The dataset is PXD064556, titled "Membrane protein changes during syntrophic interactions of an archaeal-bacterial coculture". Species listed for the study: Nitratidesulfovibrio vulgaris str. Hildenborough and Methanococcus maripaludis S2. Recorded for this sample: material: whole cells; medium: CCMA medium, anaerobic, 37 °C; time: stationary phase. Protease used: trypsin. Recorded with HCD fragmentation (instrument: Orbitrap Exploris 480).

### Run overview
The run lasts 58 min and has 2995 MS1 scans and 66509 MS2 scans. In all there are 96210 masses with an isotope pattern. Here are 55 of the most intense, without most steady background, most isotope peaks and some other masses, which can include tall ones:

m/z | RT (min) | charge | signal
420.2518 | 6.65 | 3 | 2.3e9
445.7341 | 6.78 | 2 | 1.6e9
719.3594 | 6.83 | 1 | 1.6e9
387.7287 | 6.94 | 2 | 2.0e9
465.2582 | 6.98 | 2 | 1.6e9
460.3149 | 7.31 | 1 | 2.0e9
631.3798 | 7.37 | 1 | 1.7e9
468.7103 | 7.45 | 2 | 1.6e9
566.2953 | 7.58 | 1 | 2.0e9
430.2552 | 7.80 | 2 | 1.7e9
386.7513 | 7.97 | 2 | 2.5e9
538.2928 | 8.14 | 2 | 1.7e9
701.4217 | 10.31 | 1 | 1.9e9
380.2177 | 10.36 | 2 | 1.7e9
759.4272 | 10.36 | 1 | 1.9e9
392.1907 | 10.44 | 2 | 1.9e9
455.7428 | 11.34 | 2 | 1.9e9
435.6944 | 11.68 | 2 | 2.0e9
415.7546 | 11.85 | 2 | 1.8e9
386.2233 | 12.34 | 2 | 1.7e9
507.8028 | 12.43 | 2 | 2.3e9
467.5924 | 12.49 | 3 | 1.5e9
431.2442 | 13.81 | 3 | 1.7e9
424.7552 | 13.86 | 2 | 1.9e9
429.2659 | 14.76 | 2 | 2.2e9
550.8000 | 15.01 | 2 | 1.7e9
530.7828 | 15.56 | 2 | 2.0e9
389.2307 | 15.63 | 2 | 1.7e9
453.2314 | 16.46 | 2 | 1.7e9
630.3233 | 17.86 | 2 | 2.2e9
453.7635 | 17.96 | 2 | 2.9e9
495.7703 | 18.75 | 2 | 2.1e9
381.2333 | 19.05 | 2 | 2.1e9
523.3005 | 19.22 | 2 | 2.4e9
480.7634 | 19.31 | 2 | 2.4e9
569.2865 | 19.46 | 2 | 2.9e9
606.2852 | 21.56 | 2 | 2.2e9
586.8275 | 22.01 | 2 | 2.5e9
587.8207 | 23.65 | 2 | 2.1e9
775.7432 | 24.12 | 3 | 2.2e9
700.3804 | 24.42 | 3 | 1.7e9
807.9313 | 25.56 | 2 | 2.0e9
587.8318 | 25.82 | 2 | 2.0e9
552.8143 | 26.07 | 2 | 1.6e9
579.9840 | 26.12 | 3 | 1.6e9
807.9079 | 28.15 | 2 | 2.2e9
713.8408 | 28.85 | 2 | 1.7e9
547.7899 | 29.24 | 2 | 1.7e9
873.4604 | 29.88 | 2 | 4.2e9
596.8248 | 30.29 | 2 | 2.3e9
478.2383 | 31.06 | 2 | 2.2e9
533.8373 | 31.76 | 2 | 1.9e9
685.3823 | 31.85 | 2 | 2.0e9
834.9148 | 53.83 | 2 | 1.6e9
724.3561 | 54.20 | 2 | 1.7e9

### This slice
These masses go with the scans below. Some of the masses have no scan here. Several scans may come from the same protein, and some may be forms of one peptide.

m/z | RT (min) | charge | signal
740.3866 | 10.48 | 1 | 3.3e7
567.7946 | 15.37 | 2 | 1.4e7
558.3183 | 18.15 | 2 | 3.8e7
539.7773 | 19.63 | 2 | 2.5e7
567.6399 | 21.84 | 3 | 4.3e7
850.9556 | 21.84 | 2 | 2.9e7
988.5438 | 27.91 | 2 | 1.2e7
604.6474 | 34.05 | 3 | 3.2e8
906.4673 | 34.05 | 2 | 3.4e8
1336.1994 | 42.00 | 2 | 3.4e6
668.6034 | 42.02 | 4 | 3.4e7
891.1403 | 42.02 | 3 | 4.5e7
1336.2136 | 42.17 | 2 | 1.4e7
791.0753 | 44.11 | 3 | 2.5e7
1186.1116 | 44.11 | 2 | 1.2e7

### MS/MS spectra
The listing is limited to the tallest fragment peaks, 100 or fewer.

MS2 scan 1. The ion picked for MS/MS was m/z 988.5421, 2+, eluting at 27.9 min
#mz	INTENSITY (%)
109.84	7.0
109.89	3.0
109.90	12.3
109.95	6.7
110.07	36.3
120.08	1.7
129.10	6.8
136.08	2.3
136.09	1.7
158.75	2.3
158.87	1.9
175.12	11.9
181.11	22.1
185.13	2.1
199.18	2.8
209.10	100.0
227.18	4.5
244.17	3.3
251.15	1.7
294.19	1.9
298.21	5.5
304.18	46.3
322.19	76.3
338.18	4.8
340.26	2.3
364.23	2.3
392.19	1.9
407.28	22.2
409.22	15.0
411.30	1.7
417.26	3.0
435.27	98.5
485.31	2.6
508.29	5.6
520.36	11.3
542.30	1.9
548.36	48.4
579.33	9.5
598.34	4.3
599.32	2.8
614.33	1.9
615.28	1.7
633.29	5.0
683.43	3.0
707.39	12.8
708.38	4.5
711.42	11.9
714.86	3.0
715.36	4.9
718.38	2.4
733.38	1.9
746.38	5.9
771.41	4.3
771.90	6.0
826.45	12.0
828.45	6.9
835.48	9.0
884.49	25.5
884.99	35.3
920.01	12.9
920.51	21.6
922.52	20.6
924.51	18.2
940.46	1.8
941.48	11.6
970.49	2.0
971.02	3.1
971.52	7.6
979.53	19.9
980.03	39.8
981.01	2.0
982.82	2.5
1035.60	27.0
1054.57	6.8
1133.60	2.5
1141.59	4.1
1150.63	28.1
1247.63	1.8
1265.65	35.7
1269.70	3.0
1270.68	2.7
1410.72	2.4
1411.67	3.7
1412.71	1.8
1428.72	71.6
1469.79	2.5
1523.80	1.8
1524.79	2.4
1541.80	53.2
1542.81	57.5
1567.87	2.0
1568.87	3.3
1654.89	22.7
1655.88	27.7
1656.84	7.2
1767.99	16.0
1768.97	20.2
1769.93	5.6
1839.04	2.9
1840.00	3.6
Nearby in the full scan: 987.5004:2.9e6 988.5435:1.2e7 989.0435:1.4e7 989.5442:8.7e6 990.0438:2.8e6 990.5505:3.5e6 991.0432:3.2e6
Ion assignments: 175.12 = y1; 338.18 = y2; 409.22 = y3; 508.29 = y4; 579.33 = y5; 707.39 = y6; 835.48 = y7; 922.52 = y8; 1035.60 = y9; 1150.63 = y10; 1265.65 = y11; 1428.72 = y12; 714.86 = y12++; 1541.80 = y13; 771.41 = y13++; 1654.89 = y14; 1767.99 = y15; 884.49 = y15++; 920.01 = y16++; 209.10 = b2; 322.19 = b3; 435.27 = b4; 548.36 = b5; 711.42 = b6; 826.45 = b7; 941.48 = b8; 1054.57 = b9; 1141.59 = b10; 1269.70 = b11; 392.19 = y3-NH3; 1133.60 = y10-NH3; 1410.72 = y12-H2O; 1523.80 = y13-H2O; 1524.79 = y13-NH3; 304.18 = b3-H2O; 417.26 = b4-H2O; 181.11 = a2; 294.19 = a3; 407.28 = a4; 520.36 = a5; 683.43 = a6; 979.53 = prec-H2O++; 980.03 = prec-NH3++; 185.13 = int. AL; 199.18 = int. LI-CO; 227.18 = int. LI; 298.21 = int. ALI; 340.26 = int. LII; 411.30 = int. ALII; 110.07 = H immonium; 136.08 = Y immonium; 715.36 = y12++ isotope; 884.99 = y15++ isotope; 920.51 = y16++ isotope; 1542.81 = y13 isotope; 1655.88 = y14 isotope
Leading candidate: HALIIYDDLSKQAVAYR
Confidence: 99%
Not ruled out: nothing close
Protein: ATP synthase subunit alpha (atpA, Q72E02, Nitratidesulfovibrio vulgaris)

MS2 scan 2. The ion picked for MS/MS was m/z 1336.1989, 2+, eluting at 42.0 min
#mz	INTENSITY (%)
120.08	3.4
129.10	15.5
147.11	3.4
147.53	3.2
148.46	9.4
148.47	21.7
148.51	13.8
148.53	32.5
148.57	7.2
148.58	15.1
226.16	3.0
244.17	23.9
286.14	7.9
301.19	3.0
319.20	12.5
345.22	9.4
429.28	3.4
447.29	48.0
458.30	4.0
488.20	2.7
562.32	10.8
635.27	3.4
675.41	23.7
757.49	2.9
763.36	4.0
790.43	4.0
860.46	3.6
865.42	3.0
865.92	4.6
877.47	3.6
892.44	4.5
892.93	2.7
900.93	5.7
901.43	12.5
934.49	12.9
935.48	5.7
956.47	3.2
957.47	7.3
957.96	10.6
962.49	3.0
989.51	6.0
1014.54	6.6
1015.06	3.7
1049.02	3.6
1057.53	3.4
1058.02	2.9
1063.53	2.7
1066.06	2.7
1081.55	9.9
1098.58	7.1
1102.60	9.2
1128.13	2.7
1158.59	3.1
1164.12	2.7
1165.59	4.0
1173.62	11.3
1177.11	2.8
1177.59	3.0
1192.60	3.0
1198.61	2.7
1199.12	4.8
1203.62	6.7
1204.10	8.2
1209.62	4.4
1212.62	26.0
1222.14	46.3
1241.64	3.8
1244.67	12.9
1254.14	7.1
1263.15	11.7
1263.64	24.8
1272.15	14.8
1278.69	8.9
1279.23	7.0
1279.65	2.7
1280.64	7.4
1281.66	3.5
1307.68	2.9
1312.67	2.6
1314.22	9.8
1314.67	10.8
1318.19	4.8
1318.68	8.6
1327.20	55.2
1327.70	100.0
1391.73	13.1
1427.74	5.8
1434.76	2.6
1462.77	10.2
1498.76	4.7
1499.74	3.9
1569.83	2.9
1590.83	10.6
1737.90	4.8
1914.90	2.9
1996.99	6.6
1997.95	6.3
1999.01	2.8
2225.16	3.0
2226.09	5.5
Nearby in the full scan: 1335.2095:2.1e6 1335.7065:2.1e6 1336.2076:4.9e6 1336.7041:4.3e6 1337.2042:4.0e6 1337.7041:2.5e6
Ion assignments: 147.11 = y1; 319.20 = y3; 447.29 = y4; 562.32 = y5; 675.41 = y6; 790.43 = y7; 877.47 = y8; 934.49 = y9; 1081.55 = y10; 1209.62 = y11; 1280.64 = y12; 1427.74 = y13; 1498.76 = y14; 1066.06 = y19++; 1165.59 = y21++; 1222.14 = y22++; 1279.65 = y23++; 860.46 = b7; 989.51 = b8; 1102.60 = b9; 1173.62 = b10; 1244.67 = b11; 1391.73 = b12; 1462.77 = b13; 1590.83 = b14; 1737.90 = b15; 1996.99 = b18; 1177.11 = b21++; 1212.62 = b22++; 1263.15 = b23++; 129.10 = y1-H2O; 301.19 = y3-H2O; 429.28 = y4-H2O; 1063.53 = y10-H2O; 1192.60 = y11-NH3; 1263.64 = y12-NH3; 1057.53 = y19-NH3++; 1203.62 = b22-H2O++; 1204.10 = b22-NH3++; 1254.14 = b23-H2O++; 1327.20 = prec-H2O++; 1327.70 = prec-NH3++; 120.08 = F immonium
Leading candidate: LDLAQYRELAAFAQFGSDLDKATK
Confidence: 99%
Not ruled out: nothing close
Protein: ATP synthase subunit alpha (atpA, Q72E02, Nitratidesulfovibrio vulgaris)
Likely co-fragmented peptide: DVAMPEGVRPATNENFAILSVLTPK [z=2] - 244.17 = y2; 286.14 = b3; 345.22 = y3; 458.30 = y4; 757.49 = y7

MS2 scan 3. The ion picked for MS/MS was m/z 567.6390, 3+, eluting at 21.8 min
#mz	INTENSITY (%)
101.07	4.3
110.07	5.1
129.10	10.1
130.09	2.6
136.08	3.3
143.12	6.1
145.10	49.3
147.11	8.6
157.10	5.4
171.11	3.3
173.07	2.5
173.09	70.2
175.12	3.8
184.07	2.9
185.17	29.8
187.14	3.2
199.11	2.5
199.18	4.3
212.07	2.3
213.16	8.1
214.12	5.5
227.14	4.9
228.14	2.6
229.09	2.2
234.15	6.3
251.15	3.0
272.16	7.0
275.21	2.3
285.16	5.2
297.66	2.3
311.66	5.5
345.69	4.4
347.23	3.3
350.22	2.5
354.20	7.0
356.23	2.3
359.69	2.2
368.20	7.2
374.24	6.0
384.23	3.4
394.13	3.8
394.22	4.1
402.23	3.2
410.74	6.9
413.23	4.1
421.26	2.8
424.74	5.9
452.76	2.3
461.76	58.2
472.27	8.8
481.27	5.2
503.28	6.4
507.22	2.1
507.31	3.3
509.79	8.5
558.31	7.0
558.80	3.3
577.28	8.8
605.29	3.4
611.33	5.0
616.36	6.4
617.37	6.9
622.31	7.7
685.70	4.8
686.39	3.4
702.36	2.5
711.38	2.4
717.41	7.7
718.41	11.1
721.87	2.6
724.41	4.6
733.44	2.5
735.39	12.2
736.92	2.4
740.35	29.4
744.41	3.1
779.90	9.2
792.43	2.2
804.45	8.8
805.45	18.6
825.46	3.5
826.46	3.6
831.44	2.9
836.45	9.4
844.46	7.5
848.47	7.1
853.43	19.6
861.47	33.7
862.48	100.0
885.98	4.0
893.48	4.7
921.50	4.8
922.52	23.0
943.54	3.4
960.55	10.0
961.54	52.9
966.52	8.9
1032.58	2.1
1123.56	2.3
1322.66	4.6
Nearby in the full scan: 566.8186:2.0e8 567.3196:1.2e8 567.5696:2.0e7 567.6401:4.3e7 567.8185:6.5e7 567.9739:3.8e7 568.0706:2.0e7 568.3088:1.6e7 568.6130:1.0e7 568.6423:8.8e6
Ion assignments: 147.11 = y1; 234.15 = y2; 347.23 = y3; 577.28 = y5; 740.35 = y6; 853.43 = y7; 966.52 = y8; 736.92 = y13++; 229.09 = b2; 622.31 = b6; 311.66 = b6++; 735.39 = b7; 368.20 = b7++; 848.47 = b8; 424.74 = b8++; 961.54 = b9; 481.27 = b9++; 129.10 = y1-H2O; 130.09 = y1-NH3; 212.07 = b2-NH3; 605.29 = b6-NH3; 359.69 = b7-NH3++; 831.44 = b8-NH3; 943.54 = b9-H2O; 472.27 = b9-H2O++; 611.33 = b11-H2O++; 394.13 = int. YDD; 394.22 = int. GKHA; 110.07 = H immonium; 136.08 = Y immonium
Leading candidate: NNGKHALIIYDDLSK
Confidence: 99%
Not ruled out: nothing close
Protein: ATP synthase subunit alpha (atpA, Q72E02, Nitratidesulfovibrio vulgaris)
Likely co-fragmented peptide: TAVGSTLENLK [z=2] - 173.09 = b2; 272.16 = b3; 374.24 = y3; 503.28 = y4; 717.41 = y6; 804.45 = y7; 861.47 = y8

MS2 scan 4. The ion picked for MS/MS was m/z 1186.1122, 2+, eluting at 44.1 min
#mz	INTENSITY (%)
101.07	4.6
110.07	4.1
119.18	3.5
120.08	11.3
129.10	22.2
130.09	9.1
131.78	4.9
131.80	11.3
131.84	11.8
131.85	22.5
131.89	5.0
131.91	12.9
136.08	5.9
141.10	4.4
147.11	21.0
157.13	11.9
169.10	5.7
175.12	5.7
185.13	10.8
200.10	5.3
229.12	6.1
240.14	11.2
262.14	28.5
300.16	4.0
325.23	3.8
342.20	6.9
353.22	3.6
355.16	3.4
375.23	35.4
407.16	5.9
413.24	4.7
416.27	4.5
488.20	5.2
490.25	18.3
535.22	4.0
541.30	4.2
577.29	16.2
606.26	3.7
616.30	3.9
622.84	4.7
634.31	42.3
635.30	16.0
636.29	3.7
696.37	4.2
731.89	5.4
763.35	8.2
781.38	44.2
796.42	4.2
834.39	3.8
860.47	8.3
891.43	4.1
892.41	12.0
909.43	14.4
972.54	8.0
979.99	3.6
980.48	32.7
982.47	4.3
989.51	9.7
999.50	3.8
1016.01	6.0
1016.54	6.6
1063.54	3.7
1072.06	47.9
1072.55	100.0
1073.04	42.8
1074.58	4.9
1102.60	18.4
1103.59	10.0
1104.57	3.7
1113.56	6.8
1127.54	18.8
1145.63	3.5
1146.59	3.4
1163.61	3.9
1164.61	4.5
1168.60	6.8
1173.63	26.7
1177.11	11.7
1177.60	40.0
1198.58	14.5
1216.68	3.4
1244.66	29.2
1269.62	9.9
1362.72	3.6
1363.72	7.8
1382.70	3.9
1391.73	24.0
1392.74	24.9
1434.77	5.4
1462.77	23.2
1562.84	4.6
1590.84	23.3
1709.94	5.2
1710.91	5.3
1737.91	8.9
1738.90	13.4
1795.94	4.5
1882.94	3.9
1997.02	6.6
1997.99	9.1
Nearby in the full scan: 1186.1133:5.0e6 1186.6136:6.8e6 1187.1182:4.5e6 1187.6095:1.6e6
Against scan 2, this peptide measures about 300.17 Da lighter. The peaks in common include scan 2's b9, b10, b11, b12, b13, b14, b15 and y1. Shifted by that mass: scan 2's y5 to 262.14 (y2 here), y6 to 375.23 (y3 here), y7 to 490.25 (y4 here), y8 to 577.29 (y5 here), y9 to 634.31 (y6 here).
Ion assignments: 147.11 = y1; 262.14 = y2; 375.23 = y3; 490.25 = y4; 577.29 = y5; 634.31 = y6; 781.38 = y7; 909.43 = y8; 980.48 = y9; 1127.54 = y10; 1198.58 = y11; 1269.62 = y12; 1382.70 = y13; 979.99 = y17++; 229.12 = b2; 342.20 = b3; 413.24 = b4; 541.30 = b5; 860.47 = b7; 989.51 = b8; 1102.60 = b9; 1173.63 = b10; 1244.66 = b11; 622.84 = b11++; 1391.73 = b12; 696.37 = b12++; 1462.77 = b13; 731.89 = b13++; 1590.84 = b14; 1737.91 = b15; 129.10 = y1-H2O; 130.09 = y1-NH3; 616.30 = y6-H2O; 891.43 = y8-H2O; 892.41 = y8-NH3; 1063.54 = y19-NH3++; 1216.68 = a11; 1434.77 = a13; 1562.84 = a14; 1177.11 = prec-H2O++; 1177.60 = prec-NH3++; 157.13 = int. LA-CO; 185.13 = int. LA; 200.10 = int. AQ; 300.16 = int. DLA; 407.16 = int. FGSD; 101.07 = Q immonium; 120.08 = F immonium; 136.08 = Y immonium; 1392.74 = b12 isotope; 1738.90 = b15 isotope
Leading candidate: LDLAQYRELAAFAQFGSDLDK
Confidence: 99%
Not ruled out: nothing close
Protein: ATP synthase subunit alpha (atpA, Q72E02, Nitratidesulfovibrio vulgaris)

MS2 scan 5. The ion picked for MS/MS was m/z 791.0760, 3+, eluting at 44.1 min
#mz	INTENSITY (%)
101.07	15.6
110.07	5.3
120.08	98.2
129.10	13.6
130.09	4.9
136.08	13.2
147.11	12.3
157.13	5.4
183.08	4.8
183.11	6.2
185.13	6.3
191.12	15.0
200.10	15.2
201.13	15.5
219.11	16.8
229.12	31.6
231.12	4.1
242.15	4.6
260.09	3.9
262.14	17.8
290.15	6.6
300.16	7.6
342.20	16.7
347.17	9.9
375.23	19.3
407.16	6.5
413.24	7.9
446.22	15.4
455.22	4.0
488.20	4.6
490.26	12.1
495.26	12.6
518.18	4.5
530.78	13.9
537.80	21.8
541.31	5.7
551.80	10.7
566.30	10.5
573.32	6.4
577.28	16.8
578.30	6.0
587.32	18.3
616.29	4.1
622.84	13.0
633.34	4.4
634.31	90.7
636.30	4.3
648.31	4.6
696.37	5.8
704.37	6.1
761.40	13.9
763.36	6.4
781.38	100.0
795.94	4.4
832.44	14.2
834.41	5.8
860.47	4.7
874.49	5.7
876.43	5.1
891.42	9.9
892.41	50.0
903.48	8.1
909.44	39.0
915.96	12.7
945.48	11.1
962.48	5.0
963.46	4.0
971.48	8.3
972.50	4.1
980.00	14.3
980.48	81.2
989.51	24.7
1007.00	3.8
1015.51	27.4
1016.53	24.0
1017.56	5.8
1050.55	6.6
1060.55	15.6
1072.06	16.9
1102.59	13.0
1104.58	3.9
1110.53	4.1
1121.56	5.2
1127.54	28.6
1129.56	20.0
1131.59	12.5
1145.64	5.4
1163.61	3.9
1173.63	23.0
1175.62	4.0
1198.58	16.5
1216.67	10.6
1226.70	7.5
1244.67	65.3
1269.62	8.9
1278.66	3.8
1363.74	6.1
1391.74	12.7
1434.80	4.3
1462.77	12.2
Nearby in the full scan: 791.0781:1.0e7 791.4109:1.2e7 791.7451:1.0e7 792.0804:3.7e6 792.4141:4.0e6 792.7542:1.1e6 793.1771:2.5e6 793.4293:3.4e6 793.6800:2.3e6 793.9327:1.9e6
Same neutral mass as scan 4, in a different charge state and at about the same time. The peaks in common include that scan's y6, y7, y8, y9, y10, y11, y12 and y17++.
Ion assignments: 147.11 = y1; 262.14 = y2; 375.23 = y3; 490.26 = y4; 577.28 = y5; 634.31 = y6; 781.38 = y7; 909.44 = y8; 455.22 = y8++; 980.48 = y9; 1127.54 = y10; 1198.58 = y11; 1269.62 = y12; 915.96 = y16++; 980.00 = y17++; 1015.51 = y18++; 1072.06 = y19++; 1129.56 = y20++; 229.12 = b2; 342.20 = b3; 413.24 = b4; 860.47 = b7; 989.51 = b8; 495.26 = b8++; 1102.59 = b9; 551.80 = b9++; 1173.63 = b10; 587.32 = b10++; 1244.67 = b11; 622.84 = b11++; 1391.74 = b12; 696.37 = b12++; 1462.77 = b13; 129.10 = y1-H2O; 130.09 = y1-NH3; 616.29 = y6-H2O; 891.42 = y8-H2O; 892.41 = y8-NH3; 446.22 = y8-H2O++; 1007.00 = y18-NH3++; 201.13 = a2; 1145.64 = a10; 1216.67 = a11; 1363.74 = a12; 157.13 = int. LA-CO; 185.13 = int. LA; 191.12 = int. AF-CO; 200.10 = int. AQ; 219.11 = int. AF; 260.09 = int. GSD; 290.15 = int. AAF; 300.16 = int. DLA; 347.17 = int. FAQ; 407.16 = int. FGSD; 101.07 = Q immonium; 120.08 = F immonium; 136.08 = Y immonium
Leading candidate: LDLAQYRELAAFAQFGSDLDK
Confidence: 99%
Not ruled out: nothing close
Protein: ATP synthase subunit alpha (atpA, Q72E02, Nitratidesulfovibrio vulgaris)

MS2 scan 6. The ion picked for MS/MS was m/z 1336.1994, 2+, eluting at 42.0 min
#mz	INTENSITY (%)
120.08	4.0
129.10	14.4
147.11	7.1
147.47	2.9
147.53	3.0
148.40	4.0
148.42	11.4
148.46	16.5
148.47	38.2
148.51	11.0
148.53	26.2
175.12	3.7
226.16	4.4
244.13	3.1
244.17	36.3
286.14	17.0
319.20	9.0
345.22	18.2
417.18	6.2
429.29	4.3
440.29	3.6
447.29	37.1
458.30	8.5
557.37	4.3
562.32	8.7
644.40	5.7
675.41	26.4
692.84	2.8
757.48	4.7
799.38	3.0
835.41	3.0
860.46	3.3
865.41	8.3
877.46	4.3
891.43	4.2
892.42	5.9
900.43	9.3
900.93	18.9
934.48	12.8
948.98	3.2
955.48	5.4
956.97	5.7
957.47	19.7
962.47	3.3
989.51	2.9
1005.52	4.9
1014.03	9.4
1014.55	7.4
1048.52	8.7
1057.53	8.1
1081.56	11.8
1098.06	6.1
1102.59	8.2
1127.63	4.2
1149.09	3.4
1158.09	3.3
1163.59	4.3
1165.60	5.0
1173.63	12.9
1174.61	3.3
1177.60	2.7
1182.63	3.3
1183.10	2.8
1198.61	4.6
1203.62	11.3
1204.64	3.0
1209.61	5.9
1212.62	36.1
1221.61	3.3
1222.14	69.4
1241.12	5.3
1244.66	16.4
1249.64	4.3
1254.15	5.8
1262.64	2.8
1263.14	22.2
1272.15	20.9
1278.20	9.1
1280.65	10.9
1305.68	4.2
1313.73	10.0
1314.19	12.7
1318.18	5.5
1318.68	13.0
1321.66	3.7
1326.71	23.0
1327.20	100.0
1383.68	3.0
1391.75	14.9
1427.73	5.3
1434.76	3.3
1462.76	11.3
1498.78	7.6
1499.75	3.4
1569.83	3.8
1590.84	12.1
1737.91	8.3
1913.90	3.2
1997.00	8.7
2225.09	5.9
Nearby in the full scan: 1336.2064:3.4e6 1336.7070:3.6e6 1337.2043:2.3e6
Same precursor as scan 2 and at about the same time. Shared peaks include that scan's y9, y10, y11, y12, y13, y14, y21++ and y22++.
Ion assignments: 147.11 = y1; 319.20 = y3; 447.29 = y4; 562.32 = y5; 675.41 = y6; 877.46 = y8; 934.48 = y9; 1081.56 = y10; 1209.61 = y11; 1280.65 = y12; 1427.73 = y13; 1498.78 = y14; 1165.60 = y21++; 1222.14 = y22++; 860.46 = b7; 989.51 = b8; 1102.59 = b9; 1173.63 = b10; 1244.66 = b11; 1391.75 = b12; 1462.76 = b13; 1590.84 = b14; 1737.91 = b15; 1997.00 = b18; 2225.09 = b20; 1212.62 = b22++; 1263.14 = b23++; 129.10 = y1-H2O; 429.29 = y4-H2O; 1262.64 = y12-H2O; 1057.53 = y19-NH3++; 1203.62 = b22-H2O++; 1254.15 = b23-H2O++; 1327.20 = prec-H2O++; 120.08 = F immonium
Leading candidate: LDLAQYRELAAFAQFGSDLDKATK
Confidence: 99%
Not ruled out: nothing close
Protein: ATP synthase subunit alpha (atpA, Q72E02, Nitratidesulfovibrio vulgaris)
Likely co-fragmented peptide: DVAMPEGVRPATNENFAILSVLTPK [z=2] - 244.17 = y2; 286.14 = b3; 345.22 = y3; 417.18 = b4; 458.30 = y4; 557.37 = y5; 644.40 = y6; 757.48 = y7

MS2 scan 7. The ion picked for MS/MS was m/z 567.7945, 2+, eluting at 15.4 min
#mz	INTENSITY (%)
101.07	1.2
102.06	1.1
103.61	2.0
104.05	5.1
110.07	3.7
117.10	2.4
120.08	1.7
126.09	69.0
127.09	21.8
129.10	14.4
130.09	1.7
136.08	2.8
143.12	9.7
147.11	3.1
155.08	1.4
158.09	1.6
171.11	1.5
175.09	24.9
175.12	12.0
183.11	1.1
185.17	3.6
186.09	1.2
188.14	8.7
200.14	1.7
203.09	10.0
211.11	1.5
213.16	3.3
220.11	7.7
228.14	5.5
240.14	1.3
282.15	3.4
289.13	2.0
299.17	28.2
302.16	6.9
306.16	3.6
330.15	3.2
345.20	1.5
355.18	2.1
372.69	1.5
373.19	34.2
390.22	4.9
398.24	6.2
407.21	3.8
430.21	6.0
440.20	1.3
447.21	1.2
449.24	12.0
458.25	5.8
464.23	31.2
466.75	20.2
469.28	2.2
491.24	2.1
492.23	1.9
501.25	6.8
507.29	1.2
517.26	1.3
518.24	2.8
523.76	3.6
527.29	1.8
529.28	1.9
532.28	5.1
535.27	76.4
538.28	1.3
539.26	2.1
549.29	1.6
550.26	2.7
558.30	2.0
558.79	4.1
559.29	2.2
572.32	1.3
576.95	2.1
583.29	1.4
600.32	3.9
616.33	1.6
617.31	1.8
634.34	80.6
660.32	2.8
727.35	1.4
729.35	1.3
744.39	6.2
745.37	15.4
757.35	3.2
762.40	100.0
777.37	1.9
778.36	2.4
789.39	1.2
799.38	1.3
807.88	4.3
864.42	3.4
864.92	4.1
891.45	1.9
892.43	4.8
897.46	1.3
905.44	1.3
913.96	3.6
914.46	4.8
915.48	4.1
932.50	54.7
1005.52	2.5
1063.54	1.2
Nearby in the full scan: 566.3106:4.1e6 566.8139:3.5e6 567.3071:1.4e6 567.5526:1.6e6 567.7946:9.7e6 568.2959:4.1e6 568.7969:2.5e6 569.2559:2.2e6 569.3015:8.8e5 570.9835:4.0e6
Ion assignments: 175.12 = y1; 306.16 = y2; 407.21 = y3; 464.23 = y4; 535.27 = y5; 634.34 = y6; 762.40 = y7; 932.50 = y8; 466.75 = y8++; 1063.54 = y9; 532.28 = y9++; 203.09 = b2; 373.19 = b3; 501.25 = b4; 600.32 = b5; 158.09 = y1-NH3; 289.13 = y2-NH3; 447.21 = y4-NH3; 517.26 = y5-H2O; 518.24 = y5-NH3; 616.33 = y6-H2O; 617.31 = y6-NH3; 744.39 = y7-H2O; 745.37 = y7-NH3; 372.69 = y7-H2O++; 915.48 = y8-NH3; 458.25 = y8-NH3++; 523.76 = y9-NH3++; 355.18 = b3-H2O; 583.29 = b5-NH3; 175.09 = a2; 345.20 = a3; 559.29 = prec-NH3++; 171.11 = int. VA; 200.14 = int. QV-CO; 228.14 = int. QV; 299.17 = int. K[+42.0106]Q; 302.16 = int. MK[+42.0106]; 398.24 = int. K[+42.0106]QV; 430.21 = int. MK[+42.0106]Q; 469.28 = int. K[+42.0106]QVA; 529.28 = int. MK[+42.0106]QV; 101.07 = Q immonium; 104.05 = M immonium; 126.09 = K(ac)-NH3 immonium; 143.12 = K(ac) immonium
Leading candidate: AMK[+42.0106]QVAGTMR
Confidence: 99%
Not ruled out: nothing close
Protein: ATP synthase subunit alpha (atpA, Q72E02, Nitratidesulfovibrio vulgaris)

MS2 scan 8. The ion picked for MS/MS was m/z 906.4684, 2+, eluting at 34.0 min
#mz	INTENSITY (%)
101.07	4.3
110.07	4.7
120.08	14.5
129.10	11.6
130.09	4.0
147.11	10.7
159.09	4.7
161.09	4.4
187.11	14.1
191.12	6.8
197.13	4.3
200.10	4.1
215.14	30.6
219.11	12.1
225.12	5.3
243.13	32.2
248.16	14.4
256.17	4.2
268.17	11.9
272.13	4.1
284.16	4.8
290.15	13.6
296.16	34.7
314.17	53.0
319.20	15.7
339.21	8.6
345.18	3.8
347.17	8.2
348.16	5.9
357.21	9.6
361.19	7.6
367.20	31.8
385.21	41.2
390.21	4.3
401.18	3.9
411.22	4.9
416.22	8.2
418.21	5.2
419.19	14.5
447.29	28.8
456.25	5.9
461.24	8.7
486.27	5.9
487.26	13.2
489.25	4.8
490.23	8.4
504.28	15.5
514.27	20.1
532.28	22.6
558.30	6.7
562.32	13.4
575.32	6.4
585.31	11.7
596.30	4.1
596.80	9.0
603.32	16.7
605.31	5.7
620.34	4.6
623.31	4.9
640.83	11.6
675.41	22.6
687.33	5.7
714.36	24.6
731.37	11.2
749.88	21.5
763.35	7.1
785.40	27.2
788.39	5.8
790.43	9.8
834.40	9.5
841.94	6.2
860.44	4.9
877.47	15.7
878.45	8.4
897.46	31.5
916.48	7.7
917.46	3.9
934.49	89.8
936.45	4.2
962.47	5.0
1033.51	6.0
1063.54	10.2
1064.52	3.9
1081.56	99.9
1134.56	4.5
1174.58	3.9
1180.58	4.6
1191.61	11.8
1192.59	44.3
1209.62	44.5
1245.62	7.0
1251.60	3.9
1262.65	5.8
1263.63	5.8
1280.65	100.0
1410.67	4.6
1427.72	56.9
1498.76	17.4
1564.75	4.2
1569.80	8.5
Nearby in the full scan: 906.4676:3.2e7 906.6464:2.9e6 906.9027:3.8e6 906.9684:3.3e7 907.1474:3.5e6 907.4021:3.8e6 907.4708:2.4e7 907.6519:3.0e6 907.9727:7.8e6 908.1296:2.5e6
Against scan 2, the neutral mass is about 859.46 Da lighter. The peaks in common include that scan's y7, y8, y9, y10, y11, y12, y13 and y14. Moved by the same mass: scan 2's b9 to 243.13 (b2 here), b11 to 385.21 (b4 here), b12 to 532.28 (b5 here), b13 to 603.32 (b6 here), b14 to 731.37 (b7 here).
Ion assignments: 147.11 = y1; 248.16 = y2; 319.20 = y3; 447.29 = y4; 562.32 = y5; 675.41 = y6; 790.43 = y7; 877.47 = y8; 934.49 = y9; 1081.56 = y10; 1209.62 = y11; 605.31 = y11++; 1280.65 = y12; 640.83 = y12++; 1427.72 = y13; 714.36 = y13++; 1498.76 = y14; 749.88 = y14++; 1569.80 = y15; 785.40 = y15++; 841.94 = y16++; 243.13 = b2; 314.17 = b3; 385.21 = b4; 532.28 = b5; 603.32 = b6; 731.37 = b7; 878.45 = b8; 129.10 = y1-H2O; 130.09 = y1-NH3; 916.48 = y9-H2O; 1063.54 = y10-H2O; 1064.52 = y10-NH3; 1191.61 = y11-H2O; 1192.59 = y11-NH3; 596.30 = y11-H2O++; 596.80 = y11-NH3++; 1262.65 = y12-H2O; 1263.63 = y12-NH3; 225.12 = b2-H2O; 296.16 = b3-H2O; 367.20 = b4-H2O; 514.27 = b5-H2O; 585.31 = b6-H2O; 917.46 = b9-H2O; 215.14 = a2; 357.21 = a4; 504.28 = a5; 575.32 = a6; 897.46 = prec-H2O++; 191.12 = int. AF-CO; 200.10 = int. AQ; 219.11 = int. AF; 256.17 = int. LAA; 290.15 = int. AAF; 347.17 = int. FAQ; 361.19 = int. AAFA; 418.21 = int. AFAQ; 101.07 = Q immonium; 120.08 = F immonium
Leading candidate: ELAAFAQFGSDLDKATK
Confidence: 99%
Not ruled out: nothing close
Protein: ATP synthase subunit alpha (atpA, Q72E02, Nitratidesulfovibrio vulgaris)

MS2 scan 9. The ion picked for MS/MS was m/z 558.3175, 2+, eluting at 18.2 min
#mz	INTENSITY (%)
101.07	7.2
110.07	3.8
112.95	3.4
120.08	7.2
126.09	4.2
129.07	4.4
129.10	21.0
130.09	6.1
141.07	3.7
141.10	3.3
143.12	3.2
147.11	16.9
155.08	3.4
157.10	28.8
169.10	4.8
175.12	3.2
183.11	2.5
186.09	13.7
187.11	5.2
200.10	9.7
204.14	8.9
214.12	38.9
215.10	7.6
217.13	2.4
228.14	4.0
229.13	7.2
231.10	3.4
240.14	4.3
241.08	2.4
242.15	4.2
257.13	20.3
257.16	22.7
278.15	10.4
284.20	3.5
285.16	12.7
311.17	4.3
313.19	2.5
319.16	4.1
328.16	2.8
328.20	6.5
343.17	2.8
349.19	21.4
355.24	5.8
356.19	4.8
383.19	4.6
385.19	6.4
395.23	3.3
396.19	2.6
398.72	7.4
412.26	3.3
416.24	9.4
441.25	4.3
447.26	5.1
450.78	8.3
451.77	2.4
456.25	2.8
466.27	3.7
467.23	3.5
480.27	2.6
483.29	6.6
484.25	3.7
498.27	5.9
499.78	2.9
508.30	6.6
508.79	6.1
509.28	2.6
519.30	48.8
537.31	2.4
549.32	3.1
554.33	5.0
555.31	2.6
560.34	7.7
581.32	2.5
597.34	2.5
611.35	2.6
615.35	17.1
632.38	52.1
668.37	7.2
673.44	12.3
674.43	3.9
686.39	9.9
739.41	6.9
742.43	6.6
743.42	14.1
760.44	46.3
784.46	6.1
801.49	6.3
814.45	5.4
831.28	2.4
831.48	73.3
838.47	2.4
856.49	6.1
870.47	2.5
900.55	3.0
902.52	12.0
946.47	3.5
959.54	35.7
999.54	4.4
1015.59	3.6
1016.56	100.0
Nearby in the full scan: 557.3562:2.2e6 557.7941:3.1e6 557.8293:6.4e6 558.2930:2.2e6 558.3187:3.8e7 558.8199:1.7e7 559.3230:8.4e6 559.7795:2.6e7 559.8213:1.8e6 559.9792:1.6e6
Ion assignments: 147.11 = y1; 278.15 = y2; 349.19 = y3; 519.30 = y4; 632.38 = y5; 760.44 = y6; 831.48 = y7; 416.24 = y7++; 902.52 = y8; 451.77 = y8++; 959.54 = y9; 480.27 = y9++; 1016.56 = y10; 157.10 = b2; 214.12 = b3; 285.16 = b4; 356.19 = b5; 484.25 = b6; 597.34 = b7; 130.09 = y1-NH3; 743.42 = y6-NH3; 814.45 = y7-NH3; 999.54 = y10-NH3; 467.23 = b6-NH3; 129.10 = a2; 257.16 = a4; 328.20 = a5; 129.07 = int. GA; 186.09 = int. GGA; 200.10 = int. AQ; 242.15 = int. QI; 257.13 = int. GGAA; 284.20 = int. IK[+42.0106]; 313.19 = int. AQI; 355.24 = int. IK[+42.0106]A; 412.26 = int. QIK[+42.0106]; 483.29 = int. AQIK[+42.0106]; 101.07 = Q immonium; 126.09 = K(ac)-NH3 immonium; 143.12 = K(ac) immonium
Leading candidate: VGGAAQIK[+42.0106]AMK
Confidence: 99%
Not ruled out: nothing close
Protein: ATP synthase subunit alpha (atpA, Q72E02, Nitratidesulfovibrio vulgaris)
Likely co-fragmented peptide: VDVQLLKDGK [z=2] - 204.14 = y2; 215.10 = b2; 319.16 = y3; 447.26 = y4; 555.31 = b5; 560.34 = y5; 801.49 = y7; 900.55 = y8; 1015.59 = y9

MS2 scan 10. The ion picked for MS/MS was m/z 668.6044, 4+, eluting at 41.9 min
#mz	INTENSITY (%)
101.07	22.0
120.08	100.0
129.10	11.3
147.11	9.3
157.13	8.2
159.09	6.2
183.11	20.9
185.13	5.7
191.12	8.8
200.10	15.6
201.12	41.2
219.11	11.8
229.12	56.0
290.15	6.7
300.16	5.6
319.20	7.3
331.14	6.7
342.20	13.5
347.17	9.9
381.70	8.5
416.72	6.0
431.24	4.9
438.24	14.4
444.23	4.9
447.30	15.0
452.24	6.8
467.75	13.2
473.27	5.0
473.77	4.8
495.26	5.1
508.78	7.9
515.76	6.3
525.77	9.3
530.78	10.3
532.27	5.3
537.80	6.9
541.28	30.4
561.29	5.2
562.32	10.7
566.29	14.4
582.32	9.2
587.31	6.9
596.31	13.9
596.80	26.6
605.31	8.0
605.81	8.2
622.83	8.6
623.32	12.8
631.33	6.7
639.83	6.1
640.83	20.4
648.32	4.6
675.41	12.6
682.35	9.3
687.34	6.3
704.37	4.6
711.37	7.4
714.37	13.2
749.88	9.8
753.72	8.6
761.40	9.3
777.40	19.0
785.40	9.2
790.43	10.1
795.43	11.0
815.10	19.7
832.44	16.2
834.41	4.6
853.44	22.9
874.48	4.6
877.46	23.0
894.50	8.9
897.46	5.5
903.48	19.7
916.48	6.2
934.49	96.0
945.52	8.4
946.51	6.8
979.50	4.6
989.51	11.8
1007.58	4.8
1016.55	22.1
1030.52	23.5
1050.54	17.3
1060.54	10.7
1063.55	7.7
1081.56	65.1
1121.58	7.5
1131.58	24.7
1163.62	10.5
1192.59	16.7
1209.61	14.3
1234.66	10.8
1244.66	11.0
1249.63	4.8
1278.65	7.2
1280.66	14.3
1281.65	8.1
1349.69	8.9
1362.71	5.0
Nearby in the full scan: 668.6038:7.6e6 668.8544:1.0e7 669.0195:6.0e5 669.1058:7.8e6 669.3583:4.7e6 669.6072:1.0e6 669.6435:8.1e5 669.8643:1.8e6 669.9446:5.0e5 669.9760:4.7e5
The same neutral mass as scan 6, in a different charge state and at about the same time. Recurring here: scan 6's y4, y5, y6, y8, y9, y10, y11 and y12.
Ion assignments: 147.11 = y1; 319.20 = y3; 447.30 = y4; 562.32 = y5; 675.41 = y6; 790.43 = y7; 877.46 = y8; 934.49 = y9; 467.75 = y9++; 1081.56 = y10; 541.28 = y10++; 1209.61 = y11; 605.31 = y11++; 1280.66 = y12; 640.83 = y12++; 714.37 = y13++; 749.88 = y14++; 785.40 = y15++; 753.72 = y20+++; 777.40 = y21+++; 815.10 = y22+++; 853.44 = y23+++; 229.12 = b2; 342.20 = b3; 704.37 = b6; 989.51 = b8; 495.26 = b8++; 587.31 = b10++; 1244.66 = b11; 622.83 = b11++; 129.10 = y1-H2O; 916.48 = y9-H2O; 1063.55 = y10-H2O; 532.27 = y10-H2O++; 1192.59 = y11-NH3; 596.31 = y11-H2O++; 596.80 = y11-NH3++; 897.46 = y17-H2O++; 687.34 = b6-NH3; 201.12 = a2; 157.13 = int. LA-CO; 185.13 = int. LA; 191.12 = int. AF-CO; 200.10 = int. AQ; 219.11 = int. AF; 290.15 = int. AAF; 300.16 = int. DLA; 347.17 = int. FAQ; 101.07 = Q immonium; 120.08 = F immonium; 605.81 = y11++ isotope
Leading candidate: LDLAQYRELAAFAQFGSDLDKATK
Confidence: 99%
Not ruled out: nothing close
Protein: ATP synthase subunit alpha (atpA, Q72E02, Nitratidesulfovibrio vulgaris)
Likely co-fragmented peptide: SGWLVIGSLDYK [z=2] - 331.14 = b3; 444.23 = b4; 795.43 = y7; 894.50 = y8; 1007.58 = y9

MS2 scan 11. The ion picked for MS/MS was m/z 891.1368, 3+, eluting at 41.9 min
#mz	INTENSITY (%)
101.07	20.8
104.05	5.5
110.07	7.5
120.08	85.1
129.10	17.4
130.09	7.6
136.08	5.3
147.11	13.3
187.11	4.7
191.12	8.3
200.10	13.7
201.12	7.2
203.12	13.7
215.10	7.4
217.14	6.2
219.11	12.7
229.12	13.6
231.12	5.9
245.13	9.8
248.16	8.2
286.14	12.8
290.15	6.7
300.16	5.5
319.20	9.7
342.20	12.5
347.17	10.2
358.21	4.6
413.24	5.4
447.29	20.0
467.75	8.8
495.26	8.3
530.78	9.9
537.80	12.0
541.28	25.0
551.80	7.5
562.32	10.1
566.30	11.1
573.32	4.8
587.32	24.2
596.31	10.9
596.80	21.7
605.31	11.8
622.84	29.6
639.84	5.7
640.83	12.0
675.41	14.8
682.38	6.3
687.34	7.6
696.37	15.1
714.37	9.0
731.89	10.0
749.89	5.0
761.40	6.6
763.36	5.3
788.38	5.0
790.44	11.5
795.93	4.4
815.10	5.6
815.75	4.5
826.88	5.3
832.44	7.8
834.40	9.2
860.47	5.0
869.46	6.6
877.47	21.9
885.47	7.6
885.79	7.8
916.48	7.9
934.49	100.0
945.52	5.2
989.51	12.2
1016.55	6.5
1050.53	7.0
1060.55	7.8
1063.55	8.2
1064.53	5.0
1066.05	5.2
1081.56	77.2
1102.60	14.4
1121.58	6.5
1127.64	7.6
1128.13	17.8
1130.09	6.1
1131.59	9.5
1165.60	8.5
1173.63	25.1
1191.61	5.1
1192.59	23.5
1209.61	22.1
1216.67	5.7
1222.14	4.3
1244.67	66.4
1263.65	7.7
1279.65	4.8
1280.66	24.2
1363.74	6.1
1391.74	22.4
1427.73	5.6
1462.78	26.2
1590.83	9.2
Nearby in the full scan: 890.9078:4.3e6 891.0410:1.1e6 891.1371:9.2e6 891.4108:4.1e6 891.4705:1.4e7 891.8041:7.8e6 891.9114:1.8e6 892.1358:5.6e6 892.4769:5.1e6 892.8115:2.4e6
The same neutral mass as scan 10, at another charge and at about the same time. The peaks in common include that scan's y10++, y11, y11++, y12, y12++, y13++, y14++ and y22+++.
Ion assignments: 147.11 = y1; 248.16 = y2; 319.20 = y3; 447.29 = y4; 562.32 = y5; 675.41 = y6; 790.44 = y7; 877.47 = y8; 934.49 = y9; 467.75 = y9++; 1081.56 = y10; 541.28 = y10++; 1209.61 = y11; 605.31 = y11++; 1280.66 = y12; 640.83 = y12++; 1427.73 = y13; 714.37 = y13++; 749.89 = y14++; 1066.05 = y19++; 1165.60 = y21++; 1222.14 = y22++; 815.10 = y22+++; 1279.65 = y23++; 229.12 = b2; 342.20 = b3; 413.24 = b4; 860.47 = b7; 989.51 = b8; 495.26 = b8++; 1102.60 = b9; 551.80 = b9++; 1173.63 = b10; 587.32 = b10++; 1244.67 = b11; 622.84 = b11++; 1391.74 = b12; 696.37 = b12++; 1462.78 = b13; 731.89 = b13++; 1590.83 = b14; 795.93 = b14++; 869.46 = b15++; 129.10 = y1-H2O; 130.09 = y1-NH3; 916.48 = y9-H2O; 1063.55 = y10-H2O; 1064.53 = y10-NH3; 1191.61 = y11-H2O; 1192.59 = y11-NH3; 596.31 = y11-H2O++; 596.80 = y11-NH3++; 1121.58 = y20-NH3++; 687.34 = b6-NH3; 201.12 = a2; 1363.74 = a12; 885.47 = prec-NH3+++; 191.12 = int. AF-CO; 200.10 = int. AQ; 219.11 = int. AF; 290.15 = int. AAF; 300.16 = int. DLA; 347.17 = int. FAQ; 101.07 = Q immonium; 120.08 = F immonium; 136.08 = Y immonium
Leading candidate: LDLAQYRELAAFAQFGSDLDKATK
Confidence: 99%
Not ruled out: nothing close
Protein: ATP synthase subunit alpha (atpA, Q72E02, Nitratidesulfovibrio vulgaris)

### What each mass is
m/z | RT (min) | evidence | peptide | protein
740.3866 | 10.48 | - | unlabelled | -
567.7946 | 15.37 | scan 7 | AMK[+42.0106]QVAGTMR | atpA
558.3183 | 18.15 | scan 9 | VGGAAQIK[+42.0106]AMK | atpA
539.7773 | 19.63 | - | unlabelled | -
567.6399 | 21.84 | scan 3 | NNGKHALIIYDDLSK | atpA
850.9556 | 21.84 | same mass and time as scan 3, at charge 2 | NNGKHALIIYDDLSK | atpA
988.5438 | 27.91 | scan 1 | HALIIYDDLSKQAVAYR | atpA
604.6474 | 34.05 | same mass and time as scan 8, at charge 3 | ELAAFAQFGSDLDKATK | atpA
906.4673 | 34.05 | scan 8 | ELAAFAQFGSDLDKATK | atpA
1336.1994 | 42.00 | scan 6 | LDLAQYRELAAFAQFGSDLDKATK | atpA
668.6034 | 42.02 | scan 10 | LDLAQYRELAAFAQFGSDLDKATK | atpA
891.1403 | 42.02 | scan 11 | LDLAQYRELAAFAQFGSDLDKATK | atpA
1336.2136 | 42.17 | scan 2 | LDLAQYRELAAFAQFGSDLDKATK | atpA
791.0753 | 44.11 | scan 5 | LDLAQYRELAAFAQFGSDLDK | atpA
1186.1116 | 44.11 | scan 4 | LDLAQYRELAAFAQFGSDLDK | atpA

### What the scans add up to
- Scans 1, 2, 3, 4, 5, 6, 7, 8, 9, 10 and 11: 7 peptides of ATP synthase subunit alpha (atpA, Q72E02, Nitratidesulfovibrio vulgaris). These scans cover residues 251-271 and 366-407 of its 502 residues.